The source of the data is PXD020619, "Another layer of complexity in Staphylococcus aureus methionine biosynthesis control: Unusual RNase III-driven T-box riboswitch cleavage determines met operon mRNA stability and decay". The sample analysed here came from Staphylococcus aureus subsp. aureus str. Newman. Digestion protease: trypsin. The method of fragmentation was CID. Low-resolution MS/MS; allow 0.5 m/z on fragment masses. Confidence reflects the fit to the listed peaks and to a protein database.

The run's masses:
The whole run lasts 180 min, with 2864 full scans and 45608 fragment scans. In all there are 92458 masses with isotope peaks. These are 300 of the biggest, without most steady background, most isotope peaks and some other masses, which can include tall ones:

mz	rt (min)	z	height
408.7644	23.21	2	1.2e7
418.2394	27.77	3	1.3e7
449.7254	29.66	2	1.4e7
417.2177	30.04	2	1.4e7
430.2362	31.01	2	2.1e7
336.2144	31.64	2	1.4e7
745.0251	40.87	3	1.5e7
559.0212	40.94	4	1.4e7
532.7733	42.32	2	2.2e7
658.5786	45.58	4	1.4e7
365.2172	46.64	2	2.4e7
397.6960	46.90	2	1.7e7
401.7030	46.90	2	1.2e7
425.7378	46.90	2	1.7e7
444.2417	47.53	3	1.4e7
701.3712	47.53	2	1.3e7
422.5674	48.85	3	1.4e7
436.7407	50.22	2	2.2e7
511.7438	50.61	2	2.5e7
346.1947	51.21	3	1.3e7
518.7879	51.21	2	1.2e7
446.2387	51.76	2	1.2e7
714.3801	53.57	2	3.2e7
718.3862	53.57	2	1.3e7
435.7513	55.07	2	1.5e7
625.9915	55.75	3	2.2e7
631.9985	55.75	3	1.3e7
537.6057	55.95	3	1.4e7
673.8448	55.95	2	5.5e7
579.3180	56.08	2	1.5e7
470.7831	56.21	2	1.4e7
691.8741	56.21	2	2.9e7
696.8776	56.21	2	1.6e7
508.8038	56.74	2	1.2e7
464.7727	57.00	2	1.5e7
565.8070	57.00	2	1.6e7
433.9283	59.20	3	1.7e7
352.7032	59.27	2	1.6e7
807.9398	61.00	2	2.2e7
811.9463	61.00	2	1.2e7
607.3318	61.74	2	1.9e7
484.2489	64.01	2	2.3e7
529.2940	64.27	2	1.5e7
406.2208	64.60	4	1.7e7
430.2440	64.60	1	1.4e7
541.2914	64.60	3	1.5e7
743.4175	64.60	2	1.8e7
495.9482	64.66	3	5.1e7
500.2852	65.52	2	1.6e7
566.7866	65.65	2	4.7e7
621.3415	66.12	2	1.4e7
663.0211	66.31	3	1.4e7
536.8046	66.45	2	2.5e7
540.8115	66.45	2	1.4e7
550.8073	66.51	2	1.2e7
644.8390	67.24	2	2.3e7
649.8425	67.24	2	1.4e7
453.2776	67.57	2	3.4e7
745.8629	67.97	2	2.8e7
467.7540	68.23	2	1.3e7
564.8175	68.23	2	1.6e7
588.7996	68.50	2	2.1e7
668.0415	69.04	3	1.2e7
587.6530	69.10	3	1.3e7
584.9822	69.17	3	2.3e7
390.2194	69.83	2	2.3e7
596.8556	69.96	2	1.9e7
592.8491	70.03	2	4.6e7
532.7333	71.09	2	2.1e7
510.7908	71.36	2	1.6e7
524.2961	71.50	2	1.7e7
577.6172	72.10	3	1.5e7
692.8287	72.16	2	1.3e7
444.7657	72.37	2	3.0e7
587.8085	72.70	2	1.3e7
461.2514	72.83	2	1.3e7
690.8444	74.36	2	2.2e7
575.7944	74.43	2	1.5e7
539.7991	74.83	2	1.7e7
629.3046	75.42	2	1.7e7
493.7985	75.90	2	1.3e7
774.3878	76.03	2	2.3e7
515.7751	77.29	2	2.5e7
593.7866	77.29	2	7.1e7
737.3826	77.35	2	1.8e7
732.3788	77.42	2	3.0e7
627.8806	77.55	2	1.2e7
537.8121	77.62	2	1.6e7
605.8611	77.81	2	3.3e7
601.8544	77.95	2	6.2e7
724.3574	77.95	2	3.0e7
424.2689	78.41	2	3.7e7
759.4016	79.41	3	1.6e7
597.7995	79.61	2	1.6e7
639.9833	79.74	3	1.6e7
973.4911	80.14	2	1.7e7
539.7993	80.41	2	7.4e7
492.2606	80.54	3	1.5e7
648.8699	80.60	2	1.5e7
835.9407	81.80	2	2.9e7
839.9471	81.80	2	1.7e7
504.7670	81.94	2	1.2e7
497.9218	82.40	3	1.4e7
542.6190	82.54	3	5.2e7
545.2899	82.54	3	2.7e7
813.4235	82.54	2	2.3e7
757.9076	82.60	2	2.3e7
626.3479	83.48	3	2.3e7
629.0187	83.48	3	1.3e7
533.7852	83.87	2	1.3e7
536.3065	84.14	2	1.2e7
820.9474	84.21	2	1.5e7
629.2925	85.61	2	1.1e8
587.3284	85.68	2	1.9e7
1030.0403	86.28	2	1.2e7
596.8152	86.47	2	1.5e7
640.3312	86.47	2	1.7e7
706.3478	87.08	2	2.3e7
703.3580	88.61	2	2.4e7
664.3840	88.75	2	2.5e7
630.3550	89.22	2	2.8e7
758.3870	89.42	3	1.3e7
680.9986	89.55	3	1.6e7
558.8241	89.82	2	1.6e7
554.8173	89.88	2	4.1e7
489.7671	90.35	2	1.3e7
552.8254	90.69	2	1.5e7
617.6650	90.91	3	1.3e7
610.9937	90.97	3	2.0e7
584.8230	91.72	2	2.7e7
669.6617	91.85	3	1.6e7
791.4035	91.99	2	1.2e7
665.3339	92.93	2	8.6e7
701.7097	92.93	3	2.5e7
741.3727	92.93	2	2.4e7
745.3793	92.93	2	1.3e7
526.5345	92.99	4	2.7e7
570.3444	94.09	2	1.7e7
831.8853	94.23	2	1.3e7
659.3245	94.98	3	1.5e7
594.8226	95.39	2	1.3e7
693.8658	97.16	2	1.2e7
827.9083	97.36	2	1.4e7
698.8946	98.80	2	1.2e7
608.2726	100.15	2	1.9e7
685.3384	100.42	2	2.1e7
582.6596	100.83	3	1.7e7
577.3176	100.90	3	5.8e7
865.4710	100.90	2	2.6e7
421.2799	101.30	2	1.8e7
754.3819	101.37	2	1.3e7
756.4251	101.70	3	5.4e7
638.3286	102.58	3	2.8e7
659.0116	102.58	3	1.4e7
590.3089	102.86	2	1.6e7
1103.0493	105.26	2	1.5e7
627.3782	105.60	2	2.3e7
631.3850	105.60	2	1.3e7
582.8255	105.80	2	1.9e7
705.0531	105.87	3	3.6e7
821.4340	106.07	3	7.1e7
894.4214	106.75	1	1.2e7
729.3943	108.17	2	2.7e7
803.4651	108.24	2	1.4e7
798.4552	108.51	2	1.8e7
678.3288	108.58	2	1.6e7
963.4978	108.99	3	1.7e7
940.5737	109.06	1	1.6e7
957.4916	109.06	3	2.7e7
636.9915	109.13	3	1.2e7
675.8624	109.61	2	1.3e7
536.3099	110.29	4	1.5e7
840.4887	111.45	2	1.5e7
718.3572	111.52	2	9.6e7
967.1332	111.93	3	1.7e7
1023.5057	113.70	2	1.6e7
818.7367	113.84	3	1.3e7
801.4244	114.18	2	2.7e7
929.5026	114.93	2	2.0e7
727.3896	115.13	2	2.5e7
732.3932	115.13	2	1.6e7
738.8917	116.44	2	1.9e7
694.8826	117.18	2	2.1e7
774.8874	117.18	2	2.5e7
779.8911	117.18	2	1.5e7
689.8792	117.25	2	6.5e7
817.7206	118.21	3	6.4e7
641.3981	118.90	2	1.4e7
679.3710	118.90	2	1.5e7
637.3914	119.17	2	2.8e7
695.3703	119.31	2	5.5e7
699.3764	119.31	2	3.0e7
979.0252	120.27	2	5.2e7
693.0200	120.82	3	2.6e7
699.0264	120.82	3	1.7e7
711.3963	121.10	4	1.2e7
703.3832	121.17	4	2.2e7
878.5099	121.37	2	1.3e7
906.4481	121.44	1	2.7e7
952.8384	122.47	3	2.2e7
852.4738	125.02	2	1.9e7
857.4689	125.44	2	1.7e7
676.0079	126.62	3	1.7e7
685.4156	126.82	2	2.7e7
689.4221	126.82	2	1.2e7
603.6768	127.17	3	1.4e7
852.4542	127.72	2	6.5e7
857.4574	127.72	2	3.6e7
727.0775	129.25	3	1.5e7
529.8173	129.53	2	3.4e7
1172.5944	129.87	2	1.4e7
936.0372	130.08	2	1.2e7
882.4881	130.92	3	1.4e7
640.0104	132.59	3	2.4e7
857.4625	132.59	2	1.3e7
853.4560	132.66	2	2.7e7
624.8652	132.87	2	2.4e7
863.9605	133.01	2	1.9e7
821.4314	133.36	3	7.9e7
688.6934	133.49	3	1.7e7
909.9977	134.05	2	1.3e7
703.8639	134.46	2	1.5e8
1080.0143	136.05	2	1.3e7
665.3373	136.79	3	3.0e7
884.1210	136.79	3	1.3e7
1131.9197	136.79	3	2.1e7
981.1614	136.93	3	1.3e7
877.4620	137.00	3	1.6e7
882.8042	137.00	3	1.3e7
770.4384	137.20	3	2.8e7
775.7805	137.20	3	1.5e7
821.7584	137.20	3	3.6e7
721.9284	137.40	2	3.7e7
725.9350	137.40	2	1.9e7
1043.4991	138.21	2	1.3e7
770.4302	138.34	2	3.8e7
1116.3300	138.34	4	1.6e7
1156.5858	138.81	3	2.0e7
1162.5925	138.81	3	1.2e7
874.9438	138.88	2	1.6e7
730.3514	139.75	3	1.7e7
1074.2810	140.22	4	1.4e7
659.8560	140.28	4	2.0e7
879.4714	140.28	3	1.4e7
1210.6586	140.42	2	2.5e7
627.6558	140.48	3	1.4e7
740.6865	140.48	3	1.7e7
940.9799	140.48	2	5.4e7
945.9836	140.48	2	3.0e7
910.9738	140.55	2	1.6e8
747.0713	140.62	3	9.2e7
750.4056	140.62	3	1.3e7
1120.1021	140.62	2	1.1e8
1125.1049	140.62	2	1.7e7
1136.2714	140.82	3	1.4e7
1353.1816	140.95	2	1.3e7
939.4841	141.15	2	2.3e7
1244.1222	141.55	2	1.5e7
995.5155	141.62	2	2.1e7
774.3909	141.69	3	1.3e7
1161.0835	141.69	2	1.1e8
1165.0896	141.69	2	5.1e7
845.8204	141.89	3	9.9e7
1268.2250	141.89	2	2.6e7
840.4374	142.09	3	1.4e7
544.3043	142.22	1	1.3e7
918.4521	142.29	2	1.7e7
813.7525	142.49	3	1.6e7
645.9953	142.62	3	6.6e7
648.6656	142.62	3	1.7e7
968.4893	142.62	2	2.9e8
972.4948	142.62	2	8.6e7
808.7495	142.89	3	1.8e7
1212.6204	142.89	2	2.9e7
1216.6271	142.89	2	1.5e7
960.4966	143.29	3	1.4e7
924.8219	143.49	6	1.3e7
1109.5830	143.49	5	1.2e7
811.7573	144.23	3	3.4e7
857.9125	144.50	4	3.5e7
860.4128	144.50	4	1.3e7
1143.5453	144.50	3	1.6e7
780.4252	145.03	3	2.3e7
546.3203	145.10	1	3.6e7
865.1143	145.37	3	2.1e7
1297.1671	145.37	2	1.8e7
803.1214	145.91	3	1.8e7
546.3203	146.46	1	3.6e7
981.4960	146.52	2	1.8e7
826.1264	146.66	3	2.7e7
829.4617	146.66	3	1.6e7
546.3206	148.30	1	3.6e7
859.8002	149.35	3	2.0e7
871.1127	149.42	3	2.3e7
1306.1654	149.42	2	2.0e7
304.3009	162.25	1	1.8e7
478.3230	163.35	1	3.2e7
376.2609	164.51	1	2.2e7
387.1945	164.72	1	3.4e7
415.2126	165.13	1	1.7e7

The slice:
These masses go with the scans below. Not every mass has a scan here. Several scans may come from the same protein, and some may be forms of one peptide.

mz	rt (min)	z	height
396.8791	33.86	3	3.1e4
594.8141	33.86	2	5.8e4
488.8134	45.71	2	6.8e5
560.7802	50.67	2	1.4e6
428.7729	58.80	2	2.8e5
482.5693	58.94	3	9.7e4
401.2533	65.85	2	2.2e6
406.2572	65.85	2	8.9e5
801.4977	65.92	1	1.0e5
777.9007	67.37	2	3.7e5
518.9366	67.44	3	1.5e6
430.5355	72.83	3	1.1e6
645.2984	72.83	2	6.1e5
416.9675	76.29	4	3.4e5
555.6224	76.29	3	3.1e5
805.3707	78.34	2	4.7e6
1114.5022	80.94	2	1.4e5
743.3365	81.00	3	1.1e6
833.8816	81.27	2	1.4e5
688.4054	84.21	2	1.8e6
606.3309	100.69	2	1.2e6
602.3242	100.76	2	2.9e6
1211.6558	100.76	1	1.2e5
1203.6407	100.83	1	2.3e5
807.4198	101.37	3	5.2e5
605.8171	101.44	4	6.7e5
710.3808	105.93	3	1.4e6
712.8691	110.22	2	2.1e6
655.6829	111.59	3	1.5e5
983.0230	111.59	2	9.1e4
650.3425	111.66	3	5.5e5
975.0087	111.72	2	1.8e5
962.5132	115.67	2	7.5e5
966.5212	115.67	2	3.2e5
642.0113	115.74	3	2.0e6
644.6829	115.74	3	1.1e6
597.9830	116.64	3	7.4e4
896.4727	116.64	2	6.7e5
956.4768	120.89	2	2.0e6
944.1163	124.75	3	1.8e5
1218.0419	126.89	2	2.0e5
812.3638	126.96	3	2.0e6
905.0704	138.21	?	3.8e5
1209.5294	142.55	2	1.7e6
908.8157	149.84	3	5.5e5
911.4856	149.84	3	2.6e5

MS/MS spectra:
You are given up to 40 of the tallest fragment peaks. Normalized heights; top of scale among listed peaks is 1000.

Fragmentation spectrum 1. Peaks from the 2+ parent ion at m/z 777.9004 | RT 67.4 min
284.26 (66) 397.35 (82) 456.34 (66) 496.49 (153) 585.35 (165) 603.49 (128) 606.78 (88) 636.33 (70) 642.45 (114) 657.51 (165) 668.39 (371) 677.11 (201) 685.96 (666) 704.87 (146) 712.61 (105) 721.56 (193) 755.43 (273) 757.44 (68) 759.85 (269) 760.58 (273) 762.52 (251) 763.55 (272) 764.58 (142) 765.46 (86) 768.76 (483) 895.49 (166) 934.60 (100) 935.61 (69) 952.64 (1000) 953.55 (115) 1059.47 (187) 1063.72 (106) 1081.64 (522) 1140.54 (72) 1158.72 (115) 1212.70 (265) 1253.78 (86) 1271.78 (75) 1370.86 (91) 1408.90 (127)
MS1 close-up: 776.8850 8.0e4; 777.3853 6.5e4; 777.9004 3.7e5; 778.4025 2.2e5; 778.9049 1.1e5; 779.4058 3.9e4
Sequences that fit:
1) LAGTMEGLNGDVIHK - 99%
Source protein: S-ribosylhomocysteine lyase (luxS, A6QIX8)
Fragment ions: 284.26 y2, 397.35 y3, 456.34 b5-H2O, 496.49 y4, 585.35 b6-H2O, 603.49 b6, 606.78 y11 2+, 642.45 b7-H2O, 657.51 y12 2+, 668.39 y6, 677.11 y13-H2O 2+, 685.96 y13 2+, 712.61 y14-H2O 2+, 721.56 y14 2+, 755.43 b8-H2O, 768.76 precursor-H2O 2+, 895.49 y8, 934.60 y9-H2O, 952.64 y9, 953.55 y9 M+1, 1059.47 b11, 1063.72 y10-H2O, 1081.64 y10, 1140.54 b12-H2O, 1158.72 b12, 1212.70 y11, 1253.78 b13-H2O, 1271.78 b13, 1370.86 y13, 1408.90 b14

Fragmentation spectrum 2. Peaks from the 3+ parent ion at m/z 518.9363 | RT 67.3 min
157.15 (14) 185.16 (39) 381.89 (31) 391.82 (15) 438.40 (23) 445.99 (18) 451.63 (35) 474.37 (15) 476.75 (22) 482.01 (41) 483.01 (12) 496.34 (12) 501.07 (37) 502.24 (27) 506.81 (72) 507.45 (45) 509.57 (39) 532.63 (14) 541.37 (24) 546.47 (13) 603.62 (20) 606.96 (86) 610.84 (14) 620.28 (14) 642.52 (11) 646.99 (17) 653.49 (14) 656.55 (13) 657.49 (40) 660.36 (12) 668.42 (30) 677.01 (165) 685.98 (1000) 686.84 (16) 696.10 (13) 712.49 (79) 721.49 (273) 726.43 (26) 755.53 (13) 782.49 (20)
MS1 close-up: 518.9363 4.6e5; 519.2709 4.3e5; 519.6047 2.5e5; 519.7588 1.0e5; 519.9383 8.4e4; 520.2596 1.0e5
Same neutral mass as scan 1, in a different charge state and at about the same time. Shared peaks include scan 1's y6, y11 2+, y12 2+, y13 2+ and y14 2+.
Sequences that fit:
1) LAGTMEGLNGDVIHK - 99%
Source protein: S-ribosylhomocysteine lyase (luxS, A6QIX8)
Fragment ions: 185.16 b2, 476.75 y9 2+, 541.37 y10 2+, 606.96 y11 2+, 657.49 y12 2+, 668.42 y6, 677.01 y13-H2O 2+, 685.98 y13 2+, 712.49 y14-H2O 2+, 721.49 y14 2+

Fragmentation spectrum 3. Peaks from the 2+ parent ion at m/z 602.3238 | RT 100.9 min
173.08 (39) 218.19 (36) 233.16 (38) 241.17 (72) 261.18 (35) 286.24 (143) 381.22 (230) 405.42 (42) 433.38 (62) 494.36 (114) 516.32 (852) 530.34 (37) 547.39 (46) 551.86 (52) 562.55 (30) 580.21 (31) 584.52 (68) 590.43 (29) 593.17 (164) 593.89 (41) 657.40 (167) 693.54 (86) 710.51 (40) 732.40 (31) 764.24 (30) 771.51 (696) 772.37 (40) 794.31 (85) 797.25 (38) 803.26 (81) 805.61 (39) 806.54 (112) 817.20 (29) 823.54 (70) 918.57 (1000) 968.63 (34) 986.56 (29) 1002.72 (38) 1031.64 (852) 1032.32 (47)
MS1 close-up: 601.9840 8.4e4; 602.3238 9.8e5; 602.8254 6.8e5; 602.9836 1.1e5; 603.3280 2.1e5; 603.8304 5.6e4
Sequences that fit:
1) TALFNYLYAK - 99%
Source protein: Glutamate--tRNA ligase (gltX, A6QEI0)
Fragment ions: 173.08 b2, 218.19 y2, 286.24 b3, 381.22 y3, 405.42 a4, 433.38 b4, 494.36 y4, 516.32 y8 2+, 530.34 b5-NH3, 547.39 b5, 551.86 y9 2+, 593.17 precursor-H2O 2+, 657.40 y5, 693.54 b6-NH3, 710.51 b6, 771.51 y6, 772.37 y6 M+1, 805.61 b7-H2O, 806.54 b7-NH3, 823.54 b7, 918.57 y7, 968.63 b8-H2O, 986.56 b8, 1031.64 y8

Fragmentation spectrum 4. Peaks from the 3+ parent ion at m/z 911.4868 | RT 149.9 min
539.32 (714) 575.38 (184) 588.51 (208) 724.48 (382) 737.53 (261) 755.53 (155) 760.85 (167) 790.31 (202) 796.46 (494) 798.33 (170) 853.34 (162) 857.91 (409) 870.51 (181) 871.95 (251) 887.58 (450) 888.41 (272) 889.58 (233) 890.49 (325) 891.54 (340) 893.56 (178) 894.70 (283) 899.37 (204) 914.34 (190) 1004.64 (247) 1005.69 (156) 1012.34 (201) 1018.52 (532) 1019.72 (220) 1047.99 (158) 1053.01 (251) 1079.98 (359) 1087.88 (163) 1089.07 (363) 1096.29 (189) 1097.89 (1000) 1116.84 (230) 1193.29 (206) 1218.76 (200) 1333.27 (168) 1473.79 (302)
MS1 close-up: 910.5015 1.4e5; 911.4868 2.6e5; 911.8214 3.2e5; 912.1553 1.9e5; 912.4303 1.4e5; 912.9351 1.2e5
Sequences that fit:
1) SFINLSQTVGELAIQLMYNAPSSIK(+8) - 90%
Source protein: D-3-phosphoglycerate dehydrogenase (serA, A0A0H3KDB7)
Fragment ions: 539.32 y5, 575.38 b5, 724.48 y7, 737.53 b14 2+, 790.31 b7, 857.91 b16 2+, 870.51 y8-NH3, 871.95 y16 2+, 887.58 y8, 888.41 y8 M+1, 891.54 b8, 1018.52 y9, 1053.01 b19-H2O 2+, 1079.98 y20 2+, 1097.89 b20 2+, 1193.29 y22 2+, 1473.79 b14

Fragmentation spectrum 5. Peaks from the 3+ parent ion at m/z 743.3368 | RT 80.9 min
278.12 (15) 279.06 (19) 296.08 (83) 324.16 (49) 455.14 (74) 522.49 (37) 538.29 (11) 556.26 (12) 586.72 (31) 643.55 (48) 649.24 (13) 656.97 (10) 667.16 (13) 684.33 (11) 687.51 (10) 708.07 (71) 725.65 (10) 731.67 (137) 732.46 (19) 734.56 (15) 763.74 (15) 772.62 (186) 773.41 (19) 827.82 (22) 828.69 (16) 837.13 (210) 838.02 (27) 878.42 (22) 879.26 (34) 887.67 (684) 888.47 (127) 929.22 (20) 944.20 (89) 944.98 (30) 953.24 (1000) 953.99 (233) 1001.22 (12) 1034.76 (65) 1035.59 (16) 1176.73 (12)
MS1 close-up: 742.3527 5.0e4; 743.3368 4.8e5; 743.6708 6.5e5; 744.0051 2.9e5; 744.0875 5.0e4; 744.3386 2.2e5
Sequences that fit:
1) C(cam)YMTEEELEAEREAQIAR - 99%
Source protein: Glutamate--tRNA ligase (gltX, A6QEI0)
Fragment ions: 296.08 a2, 324.16 b2, 455.14 b3, 522.49 y9 2+, 586.72 y10 2+, 643.55 y11 2+, 708.07 y12 2+, 772.62 y13 2+, 837.13 y14 2+, 878.42 y15-H2O 2+, 887.67 y15 2+, 944.20 y16-H2O 2+, 953.24 y16 2+, 1034.76 y17 2+

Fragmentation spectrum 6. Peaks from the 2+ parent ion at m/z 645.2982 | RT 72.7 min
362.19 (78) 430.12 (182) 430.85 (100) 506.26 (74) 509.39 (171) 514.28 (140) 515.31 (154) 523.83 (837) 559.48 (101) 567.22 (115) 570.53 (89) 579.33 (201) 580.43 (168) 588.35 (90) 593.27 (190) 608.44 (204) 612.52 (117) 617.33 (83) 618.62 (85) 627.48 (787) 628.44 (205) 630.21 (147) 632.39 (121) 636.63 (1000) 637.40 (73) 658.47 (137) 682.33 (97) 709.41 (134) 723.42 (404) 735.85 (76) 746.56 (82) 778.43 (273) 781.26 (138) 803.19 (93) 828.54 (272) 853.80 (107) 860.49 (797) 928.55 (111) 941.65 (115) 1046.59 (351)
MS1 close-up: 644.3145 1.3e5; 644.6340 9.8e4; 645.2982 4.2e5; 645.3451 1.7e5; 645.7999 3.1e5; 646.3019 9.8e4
Sequences that fit:
1) NEWHDVFGTGK - 99%
Source protein: S-ribosylhomocysteine lyase (luxS, A6QIX8)
Fragment ions: 362.19 y4, 430.12 b3, 430.85 y8 2+, 509.39 y5, 523.83 y9 2+, 567.22 b4, 588.35 y10 2+, 608.44 y6, 636.63 precursor-H2O 2+, 682.33 b5, 723.42 y7, 781.26 b6, 860.49 y8, 928.55 b7, 1046.59 y9

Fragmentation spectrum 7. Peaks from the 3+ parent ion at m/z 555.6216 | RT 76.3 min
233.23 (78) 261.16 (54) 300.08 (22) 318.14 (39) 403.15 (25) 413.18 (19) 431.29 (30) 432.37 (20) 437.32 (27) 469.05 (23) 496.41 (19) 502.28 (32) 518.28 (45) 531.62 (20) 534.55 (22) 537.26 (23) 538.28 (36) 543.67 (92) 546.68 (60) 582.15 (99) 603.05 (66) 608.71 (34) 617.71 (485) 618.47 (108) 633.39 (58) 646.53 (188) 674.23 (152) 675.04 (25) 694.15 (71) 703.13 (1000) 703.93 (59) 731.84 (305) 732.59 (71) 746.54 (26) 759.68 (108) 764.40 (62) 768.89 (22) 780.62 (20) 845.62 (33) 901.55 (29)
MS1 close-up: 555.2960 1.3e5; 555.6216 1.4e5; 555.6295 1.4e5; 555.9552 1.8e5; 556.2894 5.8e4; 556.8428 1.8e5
Sequences that fit:
1) FLLSHGFVMDGEGKK - 99%
Source protein: Isoleucine--tRNA ligase (ileS, A6QG93)
Fragment ions: 233.23 a2, 261.16 b2, 518.28 y5, 534.55 y10 2+, 633.39 y6, 646.53 y12 2+, 703.13 y13 2+, 759.68 y14 2+, 764.40 y7, 901.55 b8

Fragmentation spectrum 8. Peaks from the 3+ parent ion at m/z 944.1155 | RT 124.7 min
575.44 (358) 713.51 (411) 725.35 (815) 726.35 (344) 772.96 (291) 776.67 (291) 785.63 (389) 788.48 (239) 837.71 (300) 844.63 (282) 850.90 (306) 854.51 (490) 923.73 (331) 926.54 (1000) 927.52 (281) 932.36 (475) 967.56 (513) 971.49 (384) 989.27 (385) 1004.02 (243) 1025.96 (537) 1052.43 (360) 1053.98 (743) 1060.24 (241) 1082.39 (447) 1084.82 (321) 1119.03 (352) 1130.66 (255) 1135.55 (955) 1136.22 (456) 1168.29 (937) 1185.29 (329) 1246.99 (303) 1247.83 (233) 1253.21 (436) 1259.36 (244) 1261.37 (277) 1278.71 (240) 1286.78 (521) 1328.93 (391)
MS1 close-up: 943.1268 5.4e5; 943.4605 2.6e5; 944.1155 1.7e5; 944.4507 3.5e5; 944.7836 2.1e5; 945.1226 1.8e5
Sequences that fit:
1) (cam)-GVLETRPELSFPADMYLEGSDQYR - 25%
2) something unlisted - 75%
Source protein: Isoleucine--tRNA ligase (ileS, A6QG93), if the peptide is right
Fragment ions: 713.51 b6, 725.35 y6, 726.35 y6 M+1, 772.96 y13 2+, 776.67 b14-H2O 2+, 785.63 b14 2+, 850.90 b15 2+, 854.51 y7, 932.36 b16 2+, 967.56 y8, 989.27 b17 2+, 1053.98 b18 2+, 1082.39 b19 2+, 1130.66 y9, 1246.99 b22 2+, 1286.78 b11, 1328.93 b23 2+

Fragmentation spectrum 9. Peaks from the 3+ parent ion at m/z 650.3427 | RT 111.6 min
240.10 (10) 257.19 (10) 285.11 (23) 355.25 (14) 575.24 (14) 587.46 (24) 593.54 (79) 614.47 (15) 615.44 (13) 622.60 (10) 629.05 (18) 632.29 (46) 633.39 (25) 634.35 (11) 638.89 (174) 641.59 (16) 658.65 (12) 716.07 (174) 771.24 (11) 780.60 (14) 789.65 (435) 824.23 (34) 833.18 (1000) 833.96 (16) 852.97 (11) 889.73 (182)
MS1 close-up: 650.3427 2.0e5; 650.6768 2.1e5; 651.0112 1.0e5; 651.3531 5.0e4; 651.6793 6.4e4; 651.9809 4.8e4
Sequences that fit:
1) GNISFDSNGIGDWVIVKK - 90%
Source protein: Glutamate--tRNA ligase (gltX, A6QEI0)
Fragment ions: 285.11 b3, 587.46 y16-H2O 3+, 593.54 y16 3+, 716.07 y13 2+, 789.65 y14 2+, 833.18 y15 2+, 889.73 y16 2+

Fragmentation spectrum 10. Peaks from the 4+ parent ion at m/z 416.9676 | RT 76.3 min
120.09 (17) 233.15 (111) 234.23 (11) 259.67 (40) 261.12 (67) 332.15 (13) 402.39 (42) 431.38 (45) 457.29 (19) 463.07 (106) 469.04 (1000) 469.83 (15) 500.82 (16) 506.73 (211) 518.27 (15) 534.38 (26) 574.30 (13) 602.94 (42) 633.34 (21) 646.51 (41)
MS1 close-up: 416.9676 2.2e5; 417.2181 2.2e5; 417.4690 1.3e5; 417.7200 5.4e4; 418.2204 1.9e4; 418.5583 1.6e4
Same neutral mass as scan 7, at another charge and at about the same time. Shared peaks include scan 7's b2, y6, y10 2+ and y12 2+.
Sequences that fit:
1) FLLSHGFVMDGEGKK - 99%
Source protein: Isoleucine--tRNA ligase (ileS, A6QG93)
Fragment ions: 233.15 a2, 259.67 y5 2+, 261.12 b2, 431.38 y12 3+, 463.07 y13-H2O 3+, 469.04 y13 3+, 506.73 y14 3+, 534.38 y10 2+, 633.34 y6, 646.51 y12 2+

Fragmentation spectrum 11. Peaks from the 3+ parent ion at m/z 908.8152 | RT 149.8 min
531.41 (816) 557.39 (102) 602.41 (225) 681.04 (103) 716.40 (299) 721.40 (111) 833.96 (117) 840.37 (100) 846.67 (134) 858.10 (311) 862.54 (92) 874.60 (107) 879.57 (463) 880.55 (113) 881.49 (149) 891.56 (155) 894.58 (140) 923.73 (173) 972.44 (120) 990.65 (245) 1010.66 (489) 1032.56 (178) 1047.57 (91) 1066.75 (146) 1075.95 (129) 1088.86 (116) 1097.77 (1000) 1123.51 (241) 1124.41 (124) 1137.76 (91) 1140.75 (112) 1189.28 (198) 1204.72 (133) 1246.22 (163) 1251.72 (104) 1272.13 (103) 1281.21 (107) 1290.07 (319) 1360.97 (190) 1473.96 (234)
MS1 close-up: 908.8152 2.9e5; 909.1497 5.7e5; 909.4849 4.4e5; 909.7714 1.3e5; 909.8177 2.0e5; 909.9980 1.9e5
Against scan 4, the neutral mass is about 8.01 Da lighter. Shared peaks include scan 4's b8, b14, b16 2+ and b20 2+. Moved by the same mass, divided by the ion's charge: that scan's y5 to 531.41, y7 to 716.40, y8 to 879.57, y9 to 1010.66, y20 2+ to 1075.95.
Sequences that fit:
1) SFINLSQTVGELAIQLMYNAPSSIK - 99%
Source protein: D-3-phosphoglycerate dehydrogenase (serA, A0A0H3KDB7)
Fragment ions: 531.41 y5, 557.39 b5-H2O, 602.41 y6, 681.04 b13 2+, 716.40 y7, 858.10 b16 2+, 862.54 y8-NH3, 874.60 b8-NH3, 879.57 y8, 880.55 y8 M+1, 891.56 b8, 923.73 b17 2+, 990.65 b9, 1010.66 y9, 1047.57 b10, 1066.75 y20-H2O 2+, 1075.95 y20 2+, 1088.86 b20-H2O 2+, 1097.77 b20 2+, 1123.51 y10 or y21-H2O 2+, 1189.28 y22 2+, 1251.72 y11, 1290.07 b24 2+, 1360.97 b13, 1473.96 b14

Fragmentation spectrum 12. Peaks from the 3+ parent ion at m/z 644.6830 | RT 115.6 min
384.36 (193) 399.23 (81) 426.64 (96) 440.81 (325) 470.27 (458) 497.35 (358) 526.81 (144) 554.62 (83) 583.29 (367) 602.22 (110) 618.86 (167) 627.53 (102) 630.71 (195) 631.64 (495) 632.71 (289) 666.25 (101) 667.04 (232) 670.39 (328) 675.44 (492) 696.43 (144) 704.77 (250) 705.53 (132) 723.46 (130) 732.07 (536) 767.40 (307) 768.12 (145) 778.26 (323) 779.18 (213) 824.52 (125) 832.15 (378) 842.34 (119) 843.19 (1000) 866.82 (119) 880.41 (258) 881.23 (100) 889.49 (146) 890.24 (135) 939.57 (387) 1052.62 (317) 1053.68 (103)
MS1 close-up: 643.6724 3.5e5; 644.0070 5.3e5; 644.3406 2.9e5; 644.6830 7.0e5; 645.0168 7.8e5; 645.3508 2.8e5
Sequences that fit:
1) QHIYQPLIDQLLAEDK(+8) - 99%
Source protein: Glutamate--tRNA ligase (gltX, A6QEI0)
Fragment ions: 384.36 b6 2+, 399.23 y3, 440.81 b7 2+, 470.27 y4, 497.35 b8 2+, 526.81 y9 2+, 583.29 y5 or y10 2+, 602.22 y15 3+, 618.86 b10 2+, 631.64 y11 2+, 670.39 b5, 675.44 b11 2+, 696.43 y6, 732.07 b12 2+, 767.40 b6 or b13 2+, 824.52 y7, 832.15 b14 2+, 880.41 b7, 881.23 b7 M+1, 889.49 b15 2+, 939.57 y8, 1052.62 y9, 1053.68 y9 M+1

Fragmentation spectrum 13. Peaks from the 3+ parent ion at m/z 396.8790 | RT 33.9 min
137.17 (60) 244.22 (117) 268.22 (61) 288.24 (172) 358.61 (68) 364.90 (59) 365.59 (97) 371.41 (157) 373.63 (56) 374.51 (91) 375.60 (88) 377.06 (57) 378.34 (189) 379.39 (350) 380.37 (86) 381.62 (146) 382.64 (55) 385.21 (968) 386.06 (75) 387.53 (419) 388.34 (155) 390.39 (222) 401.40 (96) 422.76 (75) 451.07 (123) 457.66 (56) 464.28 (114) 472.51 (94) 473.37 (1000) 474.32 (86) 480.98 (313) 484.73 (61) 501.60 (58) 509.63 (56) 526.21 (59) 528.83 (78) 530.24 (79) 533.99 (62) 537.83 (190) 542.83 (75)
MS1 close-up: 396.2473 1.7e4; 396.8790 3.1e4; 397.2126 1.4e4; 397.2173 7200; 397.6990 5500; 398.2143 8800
Sequences that fit:
1) NETEKDALIR - 99%
Source protein: 8-oxo-dGTP diphosphatase (NWMN_2387, A0A0H3KAH9)
Fragment ions: 244.22 b2, 288.24 y2, 401.40 y3, 422.76 y7 2+, 472.51 y4, 473.37 y8 2+, 537.83 y9 2+

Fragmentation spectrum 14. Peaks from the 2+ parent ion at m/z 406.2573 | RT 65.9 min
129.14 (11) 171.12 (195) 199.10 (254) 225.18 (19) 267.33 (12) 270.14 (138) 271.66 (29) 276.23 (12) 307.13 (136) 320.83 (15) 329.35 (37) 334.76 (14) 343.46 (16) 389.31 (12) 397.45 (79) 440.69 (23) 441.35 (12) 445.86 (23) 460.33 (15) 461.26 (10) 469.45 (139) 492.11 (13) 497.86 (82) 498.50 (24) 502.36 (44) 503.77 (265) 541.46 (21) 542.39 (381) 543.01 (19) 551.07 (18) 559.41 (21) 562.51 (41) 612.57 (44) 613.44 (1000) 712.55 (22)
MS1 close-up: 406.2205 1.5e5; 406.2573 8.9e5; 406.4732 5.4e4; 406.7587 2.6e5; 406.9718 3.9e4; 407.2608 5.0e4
Sequences that fit:
1) VVAPFIR(+10) - 95%
Source protein: S-ribosylhomocysteine lyase (luxS, A6QIX8)
Fragment ions: 171.12 a2, 199.10 b2, 270.14 b3, 271.66 y4 2+, 307.13 y5 2+, 397.45 precursor-H2O 2+, 542.39 y4, 613.44 y5, 712.55 y6

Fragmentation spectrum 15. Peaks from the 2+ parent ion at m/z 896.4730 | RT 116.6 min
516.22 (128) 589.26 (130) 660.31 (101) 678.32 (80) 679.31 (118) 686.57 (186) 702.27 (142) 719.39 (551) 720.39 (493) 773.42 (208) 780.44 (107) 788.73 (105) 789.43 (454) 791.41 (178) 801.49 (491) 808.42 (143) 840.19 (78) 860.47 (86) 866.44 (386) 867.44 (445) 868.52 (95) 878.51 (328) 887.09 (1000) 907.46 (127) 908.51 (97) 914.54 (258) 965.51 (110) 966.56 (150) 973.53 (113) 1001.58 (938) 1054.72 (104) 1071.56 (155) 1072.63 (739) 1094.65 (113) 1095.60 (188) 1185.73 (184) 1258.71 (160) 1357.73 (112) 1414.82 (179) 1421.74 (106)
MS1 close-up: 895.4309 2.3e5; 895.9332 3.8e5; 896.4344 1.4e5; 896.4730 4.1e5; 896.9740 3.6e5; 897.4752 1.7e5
Sequences that fit:
1) ITYGGDLASIDSSLLTR(+10) - 99%
Source protein: D-3-phosphoglycerate dehydrogenase (serA, A0A0H3KDB7)
Fragment ions: 589.26 b6-H2O, 679.31 y13 2+, 686.57 y6, 773.42 b8-H2O, 780.44 y15-H2O 2+, 789.43 y15 2+, 791.41 b8, 801.49 y7, 840.19 y16 2+, 860.47 b9-H2O, 878.51 b9, 887.09 precursor-H2O 2+, 914.54 y8, 973.53 b10-H2O, 1001.58 y9, 1072.63 y10, 1185.73 y11, 1357.73 y13, 1414.82 y14

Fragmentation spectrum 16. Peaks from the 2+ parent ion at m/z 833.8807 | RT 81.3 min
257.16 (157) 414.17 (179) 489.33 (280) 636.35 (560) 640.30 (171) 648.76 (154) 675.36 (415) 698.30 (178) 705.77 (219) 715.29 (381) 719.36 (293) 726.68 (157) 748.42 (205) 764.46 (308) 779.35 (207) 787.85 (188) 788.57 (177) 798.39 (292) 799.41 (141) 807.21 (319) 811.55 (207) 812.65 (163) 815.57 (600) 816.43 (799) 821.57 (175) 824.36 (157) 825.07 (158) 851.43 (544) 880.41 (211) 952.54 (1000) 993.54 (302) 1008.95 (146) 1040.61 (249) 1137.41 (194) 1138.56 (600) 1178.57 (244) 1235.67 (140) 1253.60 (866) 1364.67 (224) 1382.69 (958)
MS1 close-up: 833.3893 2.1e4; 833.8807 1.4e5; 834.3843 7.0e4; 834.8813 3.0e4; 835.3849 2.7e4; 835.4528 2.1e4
Sequences that fit:
1) (cam)-NLEDGETSQFDNLK - 85%
2) something unlisted - 15%
Source protein: Glutamate--tRNA ligase (gltX, A6QEI0)
Fragment ions: 257.16 a2, 414.17 b3, 489.33 y4, 636.35 y5, 698.30 b6-NH3, 715.29 b6, 748.42 y13 2+, 764.46 y6, 798.39 b7-H2O, 816.43 b7, 825.07 precursor-H2O 2+, 851.43 y7, 952.54 y8, 1138.56 y10, 1178.57 b10, 1235.67 y11-H2O, 1253.60 y11, 1364.67 y12-H2O, 1382.69 y12

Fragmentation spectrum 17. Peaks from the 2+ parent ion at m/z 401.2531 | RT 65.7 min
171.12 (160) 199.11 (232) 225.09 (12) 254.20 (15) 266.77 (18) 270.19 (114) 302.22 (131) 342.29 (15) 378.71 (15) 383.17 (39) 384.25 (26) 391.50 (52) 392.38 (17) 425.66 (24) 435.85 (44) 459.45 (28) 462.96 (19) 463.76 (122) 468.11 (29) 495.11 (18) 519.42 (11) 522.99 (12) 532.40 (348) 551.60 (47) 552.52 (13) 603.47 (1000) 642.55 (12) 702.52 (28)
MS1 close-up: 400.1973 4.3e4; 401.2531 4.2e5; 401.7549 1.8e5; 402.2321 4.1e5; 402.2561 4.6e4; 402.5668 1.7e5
Relative to scan 14, the neutral mass is about 10.01 Da lighter. The peaks in common include scan 14's b2 and b3. Moved by the same mass, divided by the ion's charge: that scan's y4 to 532.40, y5 to 603.47, y5 2+ to 302.22, y6 to 702.52.
Sequences that fit:
1) VVAPFIR - 95%
Source protein: S-ribosylhomocysteine lyase (luxS, A6QIX8)
Fragment ions: 171.12 a2, 199.11 b2, 270.19 b3, 302.22 y5 2+, 532.40 y4, 603.47 y5, 702.52 y6

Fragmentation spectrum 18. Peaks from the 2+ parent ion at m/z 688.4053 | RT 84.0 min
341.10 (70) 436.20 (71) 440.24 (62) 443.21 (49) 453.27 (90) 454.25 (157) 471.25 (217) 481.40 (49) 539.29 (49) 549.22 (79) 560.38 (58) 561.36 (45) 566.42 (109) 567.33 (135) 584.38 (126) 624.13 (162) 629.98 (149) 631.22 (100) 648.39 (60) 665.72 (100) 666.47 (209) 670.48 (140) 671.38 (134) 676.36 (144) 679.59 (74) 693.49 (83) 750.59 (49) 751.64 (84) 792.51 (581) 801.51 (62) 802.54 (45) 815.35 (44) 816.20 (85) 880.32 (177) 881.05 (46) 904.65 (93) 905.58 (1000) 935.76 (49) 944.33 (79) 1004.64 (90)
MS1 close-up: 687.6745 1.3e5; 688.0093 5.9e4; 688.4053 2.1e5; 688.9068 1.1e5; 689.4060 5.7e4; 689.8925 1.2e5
Sequences that fit:
1) SLGNVIVPDQVVK(+8) - 90%
Source protein: Isoleucine--tRNA ligase (ileS, A6QG93)
Fragment ions: 443.21 a5, 453.27 b5-H2O, 454.25 b5-NH3, 471.25 b5, 481.40 y4, 566.42 b6-H2O, 567.33 b6-NH3, 584.38 b6, 666.47 b7-NH3, 676.36 y6-NH3, 679.59 precursor-H2O 2+, 693.49 y6, 792.51 y7, 905.58 y8, 1004.64 y9

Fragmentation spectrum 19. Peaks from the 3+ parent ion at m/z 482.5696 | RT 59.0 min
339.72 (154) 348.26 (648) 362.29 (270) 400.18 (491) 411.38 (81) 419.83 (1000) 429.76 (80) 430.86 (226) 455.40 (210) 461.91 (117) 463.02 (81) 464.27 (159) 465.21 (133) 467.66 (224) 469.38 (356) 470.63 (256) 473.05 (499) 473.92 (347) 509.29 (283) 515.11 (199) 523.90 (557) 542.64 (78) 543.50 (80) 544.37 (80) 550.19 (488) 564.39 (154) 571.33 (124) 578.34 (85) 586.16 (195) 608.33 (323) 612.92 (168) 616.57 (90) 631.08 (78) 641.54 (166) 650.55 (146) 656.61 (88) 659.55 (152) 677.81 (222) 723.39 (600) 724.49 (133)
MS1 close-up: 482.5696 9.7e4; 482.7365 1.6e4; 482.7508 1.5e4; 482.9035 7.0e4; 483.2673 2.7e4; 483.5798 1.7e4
Against scan 6, this peptide measures about 156.11 Da heavier. Recurring here: that scan's y5, y6 and y9 2+.
Sequences that fit:
1) RNEWHDVFGTGK - 99%
Source protein: S-ribosylhomocysteine lyase (luxS, A6QIX8)
Fragment ions: 400.18 b3, 419.83 b6 2+, 430.86 y8 2+ or y11 3+, 469.38 b7 2+, 509.29 y5, 523.90 y9 2+, 542.64 b8 2+, 571.33 b9 2+, 608.33 y6, 612.92 b10-H2O 2+, 650.55 b11 2+, 723.39 y7 or b5

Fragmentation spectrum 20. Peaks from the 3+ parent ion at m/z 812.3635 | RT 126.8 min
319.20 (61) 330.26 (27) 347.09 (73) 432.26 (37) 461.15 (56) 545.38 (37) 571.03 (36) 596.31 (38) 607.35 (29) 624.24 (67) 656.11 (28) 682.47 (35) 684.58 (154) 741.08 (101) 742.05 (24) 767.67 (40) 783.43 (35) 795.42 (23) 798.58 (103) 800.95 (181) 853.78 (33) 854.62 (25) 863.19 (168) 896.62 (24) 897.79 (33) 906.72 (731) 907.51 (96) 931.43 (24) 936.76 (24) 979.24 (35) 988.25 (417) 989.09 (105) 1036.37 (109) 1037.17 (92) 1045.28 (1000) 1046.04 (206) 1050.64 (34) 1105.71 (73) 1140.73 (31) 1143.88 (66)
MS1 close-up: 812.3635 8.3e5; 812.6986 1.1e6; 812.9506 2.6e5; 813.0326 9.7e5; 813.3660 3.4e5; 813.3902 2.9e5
Sequences that fit:
1) C(cam)WNYSEDLGAVDELTHLC(cam)PR - 99%
Source protein: Isoleucine--tRNA ligase (ileS, A6QG93)
Fragment ions: 319.20 a2, 347.09 b2, 432.26 y3, 461.15 b3, 545.38 y4, 624.24 b4, 656.11 y11 2+, 682.47 y5, 684.58 y12 2+, 741.08 y13 2+, 783.43 y6, 798.58 y14 2+, 863.19 y15 2+, 896.62 y7, 906.72 y16 2+, 988.25 y17 2+, 1036.37 y18-H2O 2+ or y18-NH3 2+, 1045.28 y18 2+

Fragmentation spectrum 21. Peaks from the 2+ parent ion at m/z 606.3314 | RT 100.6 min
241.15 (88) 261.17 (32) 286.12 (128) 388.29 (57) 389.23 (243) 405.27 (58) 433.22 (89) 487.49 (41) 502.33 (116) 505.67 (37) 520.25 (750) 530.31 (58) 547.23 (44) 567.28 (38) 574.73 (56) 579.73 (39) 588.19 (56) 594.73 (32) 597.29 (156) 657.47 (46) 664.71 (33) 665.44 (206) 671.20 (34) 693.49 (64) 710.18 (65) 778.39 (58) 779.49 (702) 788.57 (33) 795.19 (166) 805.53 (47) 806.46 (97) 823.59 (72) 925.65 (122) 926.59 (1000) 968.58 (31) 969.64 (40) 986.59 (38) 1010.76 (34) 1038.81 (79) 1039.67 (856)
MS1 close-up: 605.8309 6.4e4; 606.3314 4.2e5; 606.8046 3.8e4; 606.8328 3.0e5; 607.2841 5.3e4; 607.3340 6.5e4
Against scan 3, this peptide measures about 8.02 Da heavier. Shared peaks include scan 3's b3, b4, b5, b7 and b8. Shifted by that mass: scan 3's y3 to 389.23, y4 to 502.33, y5 to 665.44, y6 to 779.49, y7 to 926.59.
Sequences that fit:
1) TALFNYLYAK(+8) - 99%
Source protein: Glutamate--tRNA ligase (gltX, A6QEI0)
Fragment ions: 286.12 b3, 389.23 y3, 405.27 a4, 433.22 b4, 502.33 y4, 520.25 y8 2+, 530.31 b5-NH3, 547.23 b5, 597.29 precursor-H2O 2+, 665.44 y5, 693.49 b6-NH3, 779.49 y6, 805.53 b7-H2O, 806.46 b7-NH3, 823.59 b7, 926.59 y7, 968.58 b8-H2O, 969.64 b8-NH3, 986.59 b8, 1039.67 y8

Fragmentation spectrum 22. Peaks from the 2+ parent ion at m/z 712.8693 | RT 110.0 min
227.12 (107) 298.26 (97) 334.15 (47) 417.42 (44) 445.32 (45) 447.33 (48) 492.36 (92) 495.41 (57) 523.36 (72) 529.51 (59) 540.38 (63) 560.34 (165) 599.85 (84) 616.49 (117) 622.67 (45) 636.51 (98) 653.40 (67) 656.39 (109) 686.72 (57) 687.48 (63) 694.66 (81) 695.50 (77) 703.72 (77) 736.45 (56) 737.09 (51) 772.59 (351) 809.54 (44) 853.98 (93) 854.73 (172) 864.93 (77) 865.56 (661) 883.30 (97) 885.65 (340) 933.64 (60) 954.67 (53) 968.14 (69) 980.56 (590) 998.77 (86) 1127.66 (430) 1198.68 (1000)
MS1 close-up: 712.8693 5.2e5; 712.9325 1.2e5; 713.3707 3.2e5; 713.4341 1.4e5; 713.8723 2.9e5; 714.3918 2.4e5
Sequences that fit:
1) ILAFDPYLTDEK - 99%
Source protein: D-3-phosphoglycerate dehydrogenase (serA, A0A0H3KDB7)
Fragment ions: 227.12 b2, 298.26 b3, 417.42 a4, 445.32 b4, 492.36 y4, 560.34 b5, 599.85 y10 2+, 656.39 y11 2+, 865.56 y7, 933.64 b8, 980.56 y8, 1127.66 y9, 1198.68 y10

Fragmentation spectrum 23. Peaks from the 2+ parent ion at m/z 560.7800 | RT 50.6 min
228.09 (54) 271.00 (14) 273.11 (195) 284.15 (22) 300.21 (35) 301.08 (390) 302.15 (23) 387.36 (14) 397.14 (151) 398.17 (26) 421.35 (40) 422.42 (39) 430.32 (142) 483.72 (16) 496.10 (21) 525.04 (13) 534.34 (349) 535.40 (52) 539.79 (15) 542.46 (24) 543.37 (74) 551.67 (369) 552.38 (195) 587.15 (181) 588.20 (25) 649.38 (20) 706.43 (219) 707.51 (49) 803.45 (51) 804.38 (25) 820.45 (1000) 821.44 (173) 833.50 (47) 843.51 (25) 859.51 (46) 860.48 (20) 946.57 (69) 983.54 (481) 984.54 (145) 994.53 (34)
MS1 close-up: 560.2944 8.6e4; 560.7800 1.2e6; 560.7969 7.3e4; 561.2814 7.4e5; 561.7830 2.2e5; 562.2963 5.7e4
Sequences that fit:
1) HYNGDFVIR - 99%
Source protein: Glutamate--tRNA ligase (gltX, A6QEI0)
Fragment ions: 273.11 a2, 284.15 b2-NH3, 301.08 b2, 397.14 b3-H2O, 534.34 y4, 535.40 y4 M+1, 551.67 precursor-H2O 2+, 587.15 b5, 588.20 b5 M+1, 649.38 y5, 706.43 y6, 707.51 y6 M+1, 803.45 y7-NH3, 804.38 y7-NH3 M+1, 820.45 y7, 821.44 y7 M+1, 833.50 b7, 946.57 b8, 983.54 y8, 984.54 y8 M+1

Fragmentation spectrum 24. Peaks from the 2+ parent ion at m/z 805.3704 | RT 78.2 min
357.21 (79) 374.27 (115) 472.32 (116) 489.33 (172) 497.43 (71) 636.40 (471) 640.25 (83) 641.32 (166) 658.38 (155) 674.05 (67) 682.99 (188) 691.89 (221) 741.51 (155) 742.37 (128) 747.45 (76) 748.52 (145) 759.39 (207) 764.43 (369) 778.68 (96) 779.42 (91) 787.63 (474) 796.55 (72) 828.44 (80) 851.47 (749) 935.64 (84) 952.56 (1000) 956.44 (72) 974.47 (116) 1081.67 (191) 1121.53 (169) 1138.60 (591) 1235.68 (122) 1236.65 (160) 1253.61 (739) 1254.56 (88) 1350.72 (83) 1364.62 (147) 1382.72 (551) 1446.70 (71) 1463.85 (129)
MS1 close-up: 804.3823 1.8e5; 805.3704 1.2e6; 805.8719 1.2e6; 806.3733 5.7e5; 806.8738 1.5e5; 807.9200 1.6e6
Compared with scan 16, this peptide measures about 57.02 Da lighter. Shared peaks include that scan's y5, y6, y7, y8, y10, y11, y12 and y13 2+. Shifted by that mass: scan 16's b3 to 357.21, b6 to 658.38, b7 to 759.39, b10 to 1121.53.
Sequences that fit:
1) NLEDGETSQFDNLK - 99%
Source protein: Glutamate--tRNA ligase (gltX, A6QEI0)
Fragment ions: 357.21 b3, 374.27 y3, 472.32 b4 or y4-NH3, 489.33 y4, 636.40 y5, 640.25 b6-H2O, 641.32 b6-NH3, 658.38 b6, 682.99 y12-H2O 2+, 691.89 y12 2+, 741.51 b7-H2O, 747.45 y6-NH3, 748.52 y13 2+, 759.39 b7, 764.43 y6, 796.55 precursor-H2O 2+, 828.44 b8-H2O, 851.47 y7, 952.56 y8, 956.44 b9-H2O, 974.47 b9, 1081.67 y9, 1121.53 b10, 1138.60 y10, 1235.68 y11-H2O, 1236.65 b11 or y11-NH3, 1253.61 y11, 1254.56 y11 M+1, 1350.72 b12, 1364.62 y12-H2O, 1382.72 y12, 1446.70 b13-NH3

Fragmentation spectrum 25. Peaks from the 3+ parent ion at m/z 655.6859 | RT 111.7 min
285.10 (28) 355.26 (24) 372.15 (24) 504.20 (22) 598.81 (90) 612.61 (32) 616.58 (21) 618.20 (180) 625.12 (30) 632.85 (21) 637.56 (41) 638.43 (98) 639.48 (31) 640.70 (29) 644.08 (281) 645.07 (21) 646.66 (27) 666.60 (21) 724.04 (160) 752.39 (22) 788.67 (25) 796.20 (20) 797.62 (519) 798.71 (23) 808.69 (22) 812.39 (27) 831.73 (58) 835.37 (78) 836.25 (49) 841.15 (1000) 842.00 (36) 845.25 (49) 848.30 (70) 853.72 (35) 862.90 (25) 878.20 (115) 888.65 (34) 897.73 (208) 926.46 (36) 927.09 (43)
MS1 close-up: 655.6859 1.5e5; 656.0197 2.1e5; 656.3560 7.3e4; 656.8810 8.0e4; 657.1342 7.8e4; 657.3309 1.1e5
Relative to scan 9, the neutral mass is about 16.03 Da heavier. The peaks in common include scan 9's b3. Shifted by that mass, divided by the ion's charge: that scan's y13 2+ to 724.04, y14 2+ to 797.62, y15 2+ to 841.15, y16 2+ to 897.73, y16 3+ to 598.81.
Sequences that fit:
1) GNISFDSNGIGDWVIVK(+8)K(+8) - 90%
Source protein: Glutamate--tRNA ligase (gltX, A6QEI0)
Fragment ions: 285.10 b3, 372.15 b4, 598.81 y16 3+, 666.60 y12 2+, 724.04 y13 2+, 797.62 y14 2+, 835.37 b8, 836.25 b8 M+1, 841.15 y15 2+, 897.73 y16 2+

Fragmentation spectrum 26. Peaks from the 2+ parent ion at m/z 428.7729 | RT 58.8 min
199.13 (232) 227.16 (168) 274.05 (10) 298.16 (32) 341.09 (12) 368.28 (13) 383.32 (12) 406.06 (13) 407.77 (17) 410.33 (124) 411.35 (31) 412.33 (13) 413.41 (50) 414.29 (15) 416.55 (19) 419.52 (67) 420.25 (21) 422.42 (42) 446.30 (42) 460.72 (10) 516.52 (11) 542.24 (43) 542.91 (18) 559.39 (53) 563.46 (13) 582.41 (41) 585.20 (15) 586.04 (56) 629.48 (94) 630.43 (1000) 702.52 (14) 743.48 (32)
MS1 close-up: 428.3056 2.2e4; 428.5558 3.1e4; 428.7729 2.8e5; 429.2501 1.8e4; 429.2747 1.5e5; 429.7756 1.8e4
Sequences that fit:
1) LIALYQK(+8) - 99%
Source protein: Glutamate--tRNA ligase (gltX, A6QEI0)
Fragment ions: 199.13 a2, 227.16 b2, 298.16 b3, 411.35 b4, 446.30 y3, 559.39 y4, 630.43 y5, 702.52 b6, 743.48 y6

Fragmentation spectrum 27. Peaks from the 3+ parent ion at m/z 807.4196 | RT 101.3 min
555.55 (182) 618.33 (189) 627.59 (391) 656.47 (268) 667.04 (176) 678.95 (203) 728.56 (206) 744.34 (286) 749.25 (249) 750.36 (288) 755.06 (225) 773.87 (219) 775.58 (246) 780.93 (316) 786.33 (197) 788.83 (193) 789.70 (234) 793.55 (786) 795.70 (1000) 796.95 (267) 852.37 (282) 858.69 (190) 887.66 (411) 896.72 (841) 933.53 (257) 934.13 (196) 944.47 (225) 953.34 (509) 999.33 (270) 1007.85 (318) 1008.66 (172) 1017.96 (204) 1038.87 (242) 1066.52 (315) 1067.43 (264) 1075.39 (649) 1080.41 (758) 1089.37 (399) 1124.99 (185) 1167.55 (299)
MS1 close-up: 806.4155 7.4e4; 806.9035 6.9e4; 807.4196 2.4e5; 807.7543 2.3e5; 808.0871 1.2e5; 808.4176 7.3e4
Sequences that fit:
1) ATVDEIAQHSDFVTLHTPLTPK - 99%
Source protein: D-3-phosphoglycerate dehydrogenase (serA, A0A0H3KDB7)
Fragment ions: 555.55 y5, 627.59 y11 2+, 656.47 y6, 678.95 y18 3+, 728.56 y13 2+, 750.36 y20 3+, 775.58 y7-H2O, 793.55 y7, 796.95 y14 2+, 896.72 y16 2+, 933.53 b17 2+, 953.34 y17 2+, 1007.85 y9, 1008.66 y9 M+1, 1017.96 y18 2+, 1038.87 b19 2+, 1075.39 y19 2+, 1089.37 b20 2+, 1124.99 y20 2+, 1167.55 b11

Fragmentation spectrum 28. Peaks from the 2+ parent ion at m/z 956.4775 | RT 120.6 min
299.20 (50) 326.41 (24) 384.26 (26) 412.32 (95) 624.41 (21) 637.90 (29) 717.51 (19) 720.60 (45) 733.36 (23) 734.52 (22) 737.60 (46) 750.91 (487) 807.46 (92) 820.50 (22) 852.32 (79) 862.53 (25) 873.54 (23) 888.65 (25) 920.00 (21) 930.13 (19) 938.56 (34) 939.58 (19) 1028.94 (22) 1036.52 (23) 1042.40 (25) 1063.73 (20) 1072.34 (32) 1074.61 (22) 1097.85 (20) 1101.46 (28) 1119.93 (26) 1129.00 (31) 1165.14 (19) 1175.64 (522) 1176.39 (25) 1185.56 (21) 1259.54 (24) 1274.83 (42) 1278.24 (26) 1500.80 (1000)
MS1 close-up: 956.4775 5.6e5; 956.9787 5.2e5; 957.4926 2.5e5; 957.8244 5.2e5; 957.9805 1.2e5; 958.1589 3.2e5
Sequences that fit:
1) ANLIPEVPSEEDLSWGR - 90%
Source protein: Glutamate--tRNA ligase (gltX, A6QEI0)
Fragment ions: 299.20 b3, 384.26 a4, 412.32 b4, 637.90 y11 2+, 720.60 b7-NH3, 733.36 y6, 737.60 b7, 750.91 y13 2+, 807.46 y14 2+, 862.53 y7, 1175.64 y10, 1274.83 y11, 1500.80 y13

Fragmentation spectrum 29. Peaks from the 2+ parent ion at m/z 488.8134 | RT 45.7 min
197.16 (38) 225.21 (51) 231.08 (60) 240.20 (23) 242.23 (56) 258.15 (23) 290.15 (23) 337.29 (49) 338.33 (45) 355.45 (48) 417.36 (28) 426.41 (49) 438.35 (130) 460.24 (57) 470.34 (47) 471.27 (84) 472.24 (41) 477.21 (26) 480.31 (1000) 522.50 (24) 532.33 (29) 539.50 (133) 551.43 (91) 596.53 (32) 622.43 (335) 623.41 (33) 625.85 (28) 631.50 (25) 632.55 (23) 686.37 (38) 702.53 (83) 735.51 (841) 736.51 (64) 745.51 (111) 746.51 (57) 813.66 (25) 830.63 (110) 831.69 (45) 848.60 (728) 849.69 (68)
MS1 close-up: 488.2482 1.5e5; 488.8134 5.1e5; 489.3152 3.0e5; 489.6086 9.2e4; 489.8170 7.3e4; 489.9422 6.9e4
Sequences that fit:
1) KLIALYQK - 99%
Source protein: Glutamate--tRNA ligase (gltX, A6QEI0)
Fragment ions: 225.21 b2-NH3, 242.23 b2, 258.15 y2-NH3, 337.29 b3-H2O, 355.45 b3, 426.41 b4, 438.35 y3, 480.31 precursor-H2O 2+, 522.50 b5-NH3, 539.50 b5, 551.43 y4, 622.43 y5, 623.41 y5 M+1, 702.53 b6, 735.51 y6, 736.51 y6 M+1, 813.66 b7-NH3, 830.63 b7, 848.60 y7, 849.69 y7 M+1

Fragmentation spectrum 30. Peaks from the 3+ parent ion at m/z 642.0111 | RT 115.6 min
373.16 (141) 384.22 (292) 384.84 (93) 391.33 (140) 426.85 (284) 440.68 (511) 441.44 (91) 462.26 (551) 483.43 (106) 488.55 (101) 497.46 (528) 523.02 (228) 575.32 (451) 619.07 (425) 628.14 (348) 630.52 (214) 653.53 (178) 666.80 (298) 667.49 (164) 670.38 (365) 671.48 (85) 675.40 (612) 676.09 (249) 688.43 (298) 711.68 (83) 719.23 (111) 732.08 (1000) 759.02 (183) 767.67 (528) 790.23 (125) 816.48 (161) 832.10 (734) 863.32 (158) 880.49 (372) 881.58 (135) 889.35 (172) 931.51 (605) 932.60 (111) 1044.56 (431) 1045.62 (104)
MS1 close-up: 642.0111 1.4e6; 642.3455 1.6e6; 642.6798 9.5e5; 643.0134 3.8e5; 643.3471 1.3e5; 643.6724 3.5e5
Compared with scan 12, the neutral mass is about 8.02 Da lighter. Recurring here: scan 12's b6 2+, b7, b7 2+, b8 2+, b10 2+, b11 2+, b12 2+ and b14 2+. Shifted by that mass: that scan's y3 to 391.33, y4 to 462.26, y6 to 688.43, y7 to 816.48, y8 to 931.51.
Sequences that fit:
1) QHIYQPLIDQLLAEDK - 99%
Source protein: Glutamate--tRNA ligase (gltX, A6QEI0)
Fragment ions: 373.16 y3-H2O, 384.22 b6 2+, 391.33 y3, 440.68 b7 2+, 462.26 y4, 488.55 b8-H2O 2+, 497.46 b8 2+, 523.02 y9 2+, 575.32 y5, 619.07 b10 2+, 628.14 y11 2+, 670.38 b5, 671.48 b5 M+1, 675.40 b11 2+, 688.43 y6, 732.08 b12 2+, 767.67 b13 2+, 816.48 y7, 832.10 b14 2+, 880.49 b7, 881.58 b7 M+1, 931.51 y8, 932.60 y8 M+1, 1044.56 y9, 1045.62 y9 M+1

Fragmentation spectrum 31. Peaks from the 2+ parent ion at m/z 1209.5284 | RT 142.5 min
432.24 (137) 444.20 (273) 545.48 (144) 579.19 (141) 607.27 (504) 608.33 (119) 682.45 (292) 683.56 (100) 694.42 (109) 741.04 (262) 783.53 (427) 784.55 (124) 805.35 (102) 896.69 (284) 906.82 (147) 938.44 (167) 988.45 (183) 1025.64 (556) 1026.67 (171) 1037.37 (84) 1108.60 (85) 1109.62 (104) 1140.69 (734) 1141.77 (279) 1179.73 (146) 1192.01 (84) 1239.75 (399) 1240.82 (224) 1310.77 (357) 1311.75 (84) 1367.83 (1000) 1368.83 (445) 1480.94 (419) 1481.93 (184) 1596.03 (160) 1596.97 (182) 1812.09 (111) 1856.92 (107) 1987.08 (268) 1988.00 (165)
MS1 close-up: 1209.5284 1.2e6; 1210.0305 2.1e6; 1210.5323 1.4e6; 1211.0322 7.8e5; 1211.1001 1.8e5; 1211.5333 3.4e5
Against scan 20, this peptide measures about 17.03 Da lighter. The peaks in common include scan 20's y3, y4, y5, y6, y7, y13 2+, y16 2+ and y17 2+. Shifted by that mass: that scan's b3 to 444.20, b4 to 607.27.
Sequences that fit:
1) C(cam)WN(-nh3)YSEDLGAVDELTHLC(cam)PR - 75%
2) something unlisted - 25%
Source protein: Isoleucine--tRNA ligase (ileS, A6QG93), if the peptide is right
Fragment ions: 432.24 y3, 444.20 b3, 545.48 y4, 607.27 b4, 608.33 b4 M+1, 682.45 y5, 683.56 y5 M+1, 694.42 b5, 741.04 y13 2+, 783.53 y6, 784.55 y6 M+1, 805.35 b6-H2O, 896.69 y7, 906.82 y16 2+, 938.44 b7, 988.45 y17 2+, 1025.64 y8, 1026.67 y8 M+1, 1108.60 b9, 1140.69 y9, 1141.77 y9 M+1, 1179.73 b10, 1239.75 y10, 1240.82 y10 M+1, 1310.77 y11, 1311.75 y11 M+1, 1367.83 y12, 1368.83 y12 M+1, 1480.94 y13, 1481.93 y13 M+1, 1596.03 y14, 1596.97 y14 M+1, 1812.09 y16, 1856.92 b16-NH3, 1987.08 b17, 1988.00 b17 M+1

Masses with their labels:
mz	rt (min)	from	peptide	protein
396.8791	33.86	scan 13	NETEKDALIR	8-oxo-dGTP diphosphatase (A0A0H3KAH9)
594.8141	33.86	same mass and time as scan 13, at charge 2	NETEKDALIR	8-oxo-dGTP diphosphatase (A0A0H3KAH9)
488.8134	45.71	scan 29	KLIALYQK	gltX
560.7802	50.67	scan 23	HYNGDFVIR	gltX
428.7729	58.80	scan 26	LIALYQK(+8)	gltX
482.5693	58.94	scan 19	RNEWHDVFGTGK	luxS
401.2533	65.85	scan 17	VVAPFIR	luxS
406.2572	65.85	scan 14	VVAPFIR(+10)	luxS
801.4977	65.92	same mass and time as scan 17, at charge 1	VVAPFIR	luxS
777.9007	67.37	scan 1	LAGTMEGLNGDVIHK	luxS
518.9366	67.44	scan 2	LAGTMEGLNGDVIHK	luxS
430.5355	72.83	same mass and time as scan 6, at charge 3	NEWHDVFGTGK	luxS
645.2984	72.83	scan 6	NEWHDVFGTGK	luxS
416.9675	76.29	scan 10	FLLSHGFVMDGEGKK	ileS
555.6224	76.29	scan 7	FLLSHGFVMDGEGKK	ileS
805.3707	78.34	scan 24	NLEDGETSQFDNLK	gltX
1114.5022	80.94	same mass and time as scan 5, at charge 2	C(cam)YMTEEELEAEREAQIAR	gltX
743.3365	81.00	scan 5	C(cam)YMTEEELEAEREAQIAR	gltX
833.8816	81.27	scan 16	(cam)-NLEDGETSQFDNLK	gltX
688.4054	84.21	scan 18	SLGNVIVPDQVVK(+8)	ileS
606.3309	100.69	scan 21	TALFNYLYAK(+8)	gltX
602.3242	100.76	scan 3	TALFNYLYAK	gltX
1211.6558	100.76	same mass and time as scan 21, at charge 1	TALFNYLYAK(+8)	gltX
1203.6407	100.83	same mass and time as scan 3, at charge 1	TALFNYLYAK	gltX
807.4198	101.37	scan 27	ATVDEIAQHSDFVTLHTPLTPK	serA
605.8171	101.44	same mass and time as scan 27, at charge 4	ATVDEIAQHSDFVTLHTPLTPK	serA
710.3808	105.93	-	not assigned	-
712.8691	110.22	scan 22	ILAFDPYLTDEK	serA
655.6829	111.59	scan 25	GNISFDSNGIGDWVIVK(+8)K(+8)	gltX
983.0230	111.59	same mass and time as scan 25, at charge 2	GNISFDSNGIGDWVIVK(+8)K(+8)	gltX
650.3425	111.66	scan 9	GNISFDSNGIGDWVIVKK	gltX
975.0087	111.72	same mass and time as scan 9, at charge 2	GNISFDSNGIGDWVIVKK	gltX
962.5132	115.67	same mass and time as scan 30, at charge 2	QHIYQPLIDQLLAEDK	gltX
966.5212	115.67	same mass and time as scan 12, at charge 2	QHIYQPLIDQLLAEDK(+8)	gltX
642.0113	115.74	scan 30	QHIYQPLIDQLLAEDK	gltX
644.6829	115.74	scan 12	QHIYQPLIDQLLAEDK(+8)	gltX
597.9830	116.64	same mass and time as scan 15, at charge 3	ITYGGDLASIDSSLLTR(+10)	serA
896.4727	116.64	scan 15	ITYGGDLASIDSSLLTR(+10)	serA
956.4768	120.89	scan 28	ANLIPEVPSEEDLSWGR	gltX
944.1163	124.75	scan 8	(cam)-GVLETRPELSFPADMYLEGSDQYR (only a guess)	ileS, if the peptide is right
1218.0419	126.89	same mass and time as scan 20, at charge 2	C(cam)WNYSEDLGAVDELTHLC(cam)PR	ileS
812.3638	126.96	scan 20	C(cam)WNYSEDLGAVDELTHLC(cam)PR	ileS
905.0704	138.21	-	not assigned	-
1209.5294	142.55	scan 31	C(cam)WN(-nh3)YSEDLGAVDELTHLC(cam)PR (uncertain)	ileS, if the peptide is right
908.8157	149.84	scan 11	SFINLSQTVGELAIQLMYNAPSSIK	serA
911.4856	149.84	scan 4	SFINLSQTVGELAIQLMYNAPSSIK(+8)	serA

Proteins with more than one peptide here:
- Scans 1, 2, 6, 14, 17 and 19: 4 peptides of S-ribosylhomocysteine lyase (luxS, A6QIX8). These scans cover residues 16-37 and 145-156 of its 156 residues.
- Scans 3, 5, 9, 12, 16, 21, 23, 24, 25, 26, 28, 29 and 30: 9 peptides of Glutamate--tRNA ligase (gltX, A6QEI0). These scans cover residues 24-42, 51-64, 89-104, 108-125, 173-190 and 348-372 of its 484 residues.
- Scans 4, 11, 15, 22 and 27: 4 peptides of D-3-phosphoglycerate dehydrogenase (serA, A0A0H3KDB7). These scans cover residues 169-180, 189-210 and 330-371 of its 534 residues.
- Scans 7, 10, 18 and 20: 3 peptides of Isoleucine--tRNA ligase (ileS, A6QG93). These scans cover residues 581-595, 599-611 and 889-908 of its 917 residues. Scans 8 and 31 may belong here too.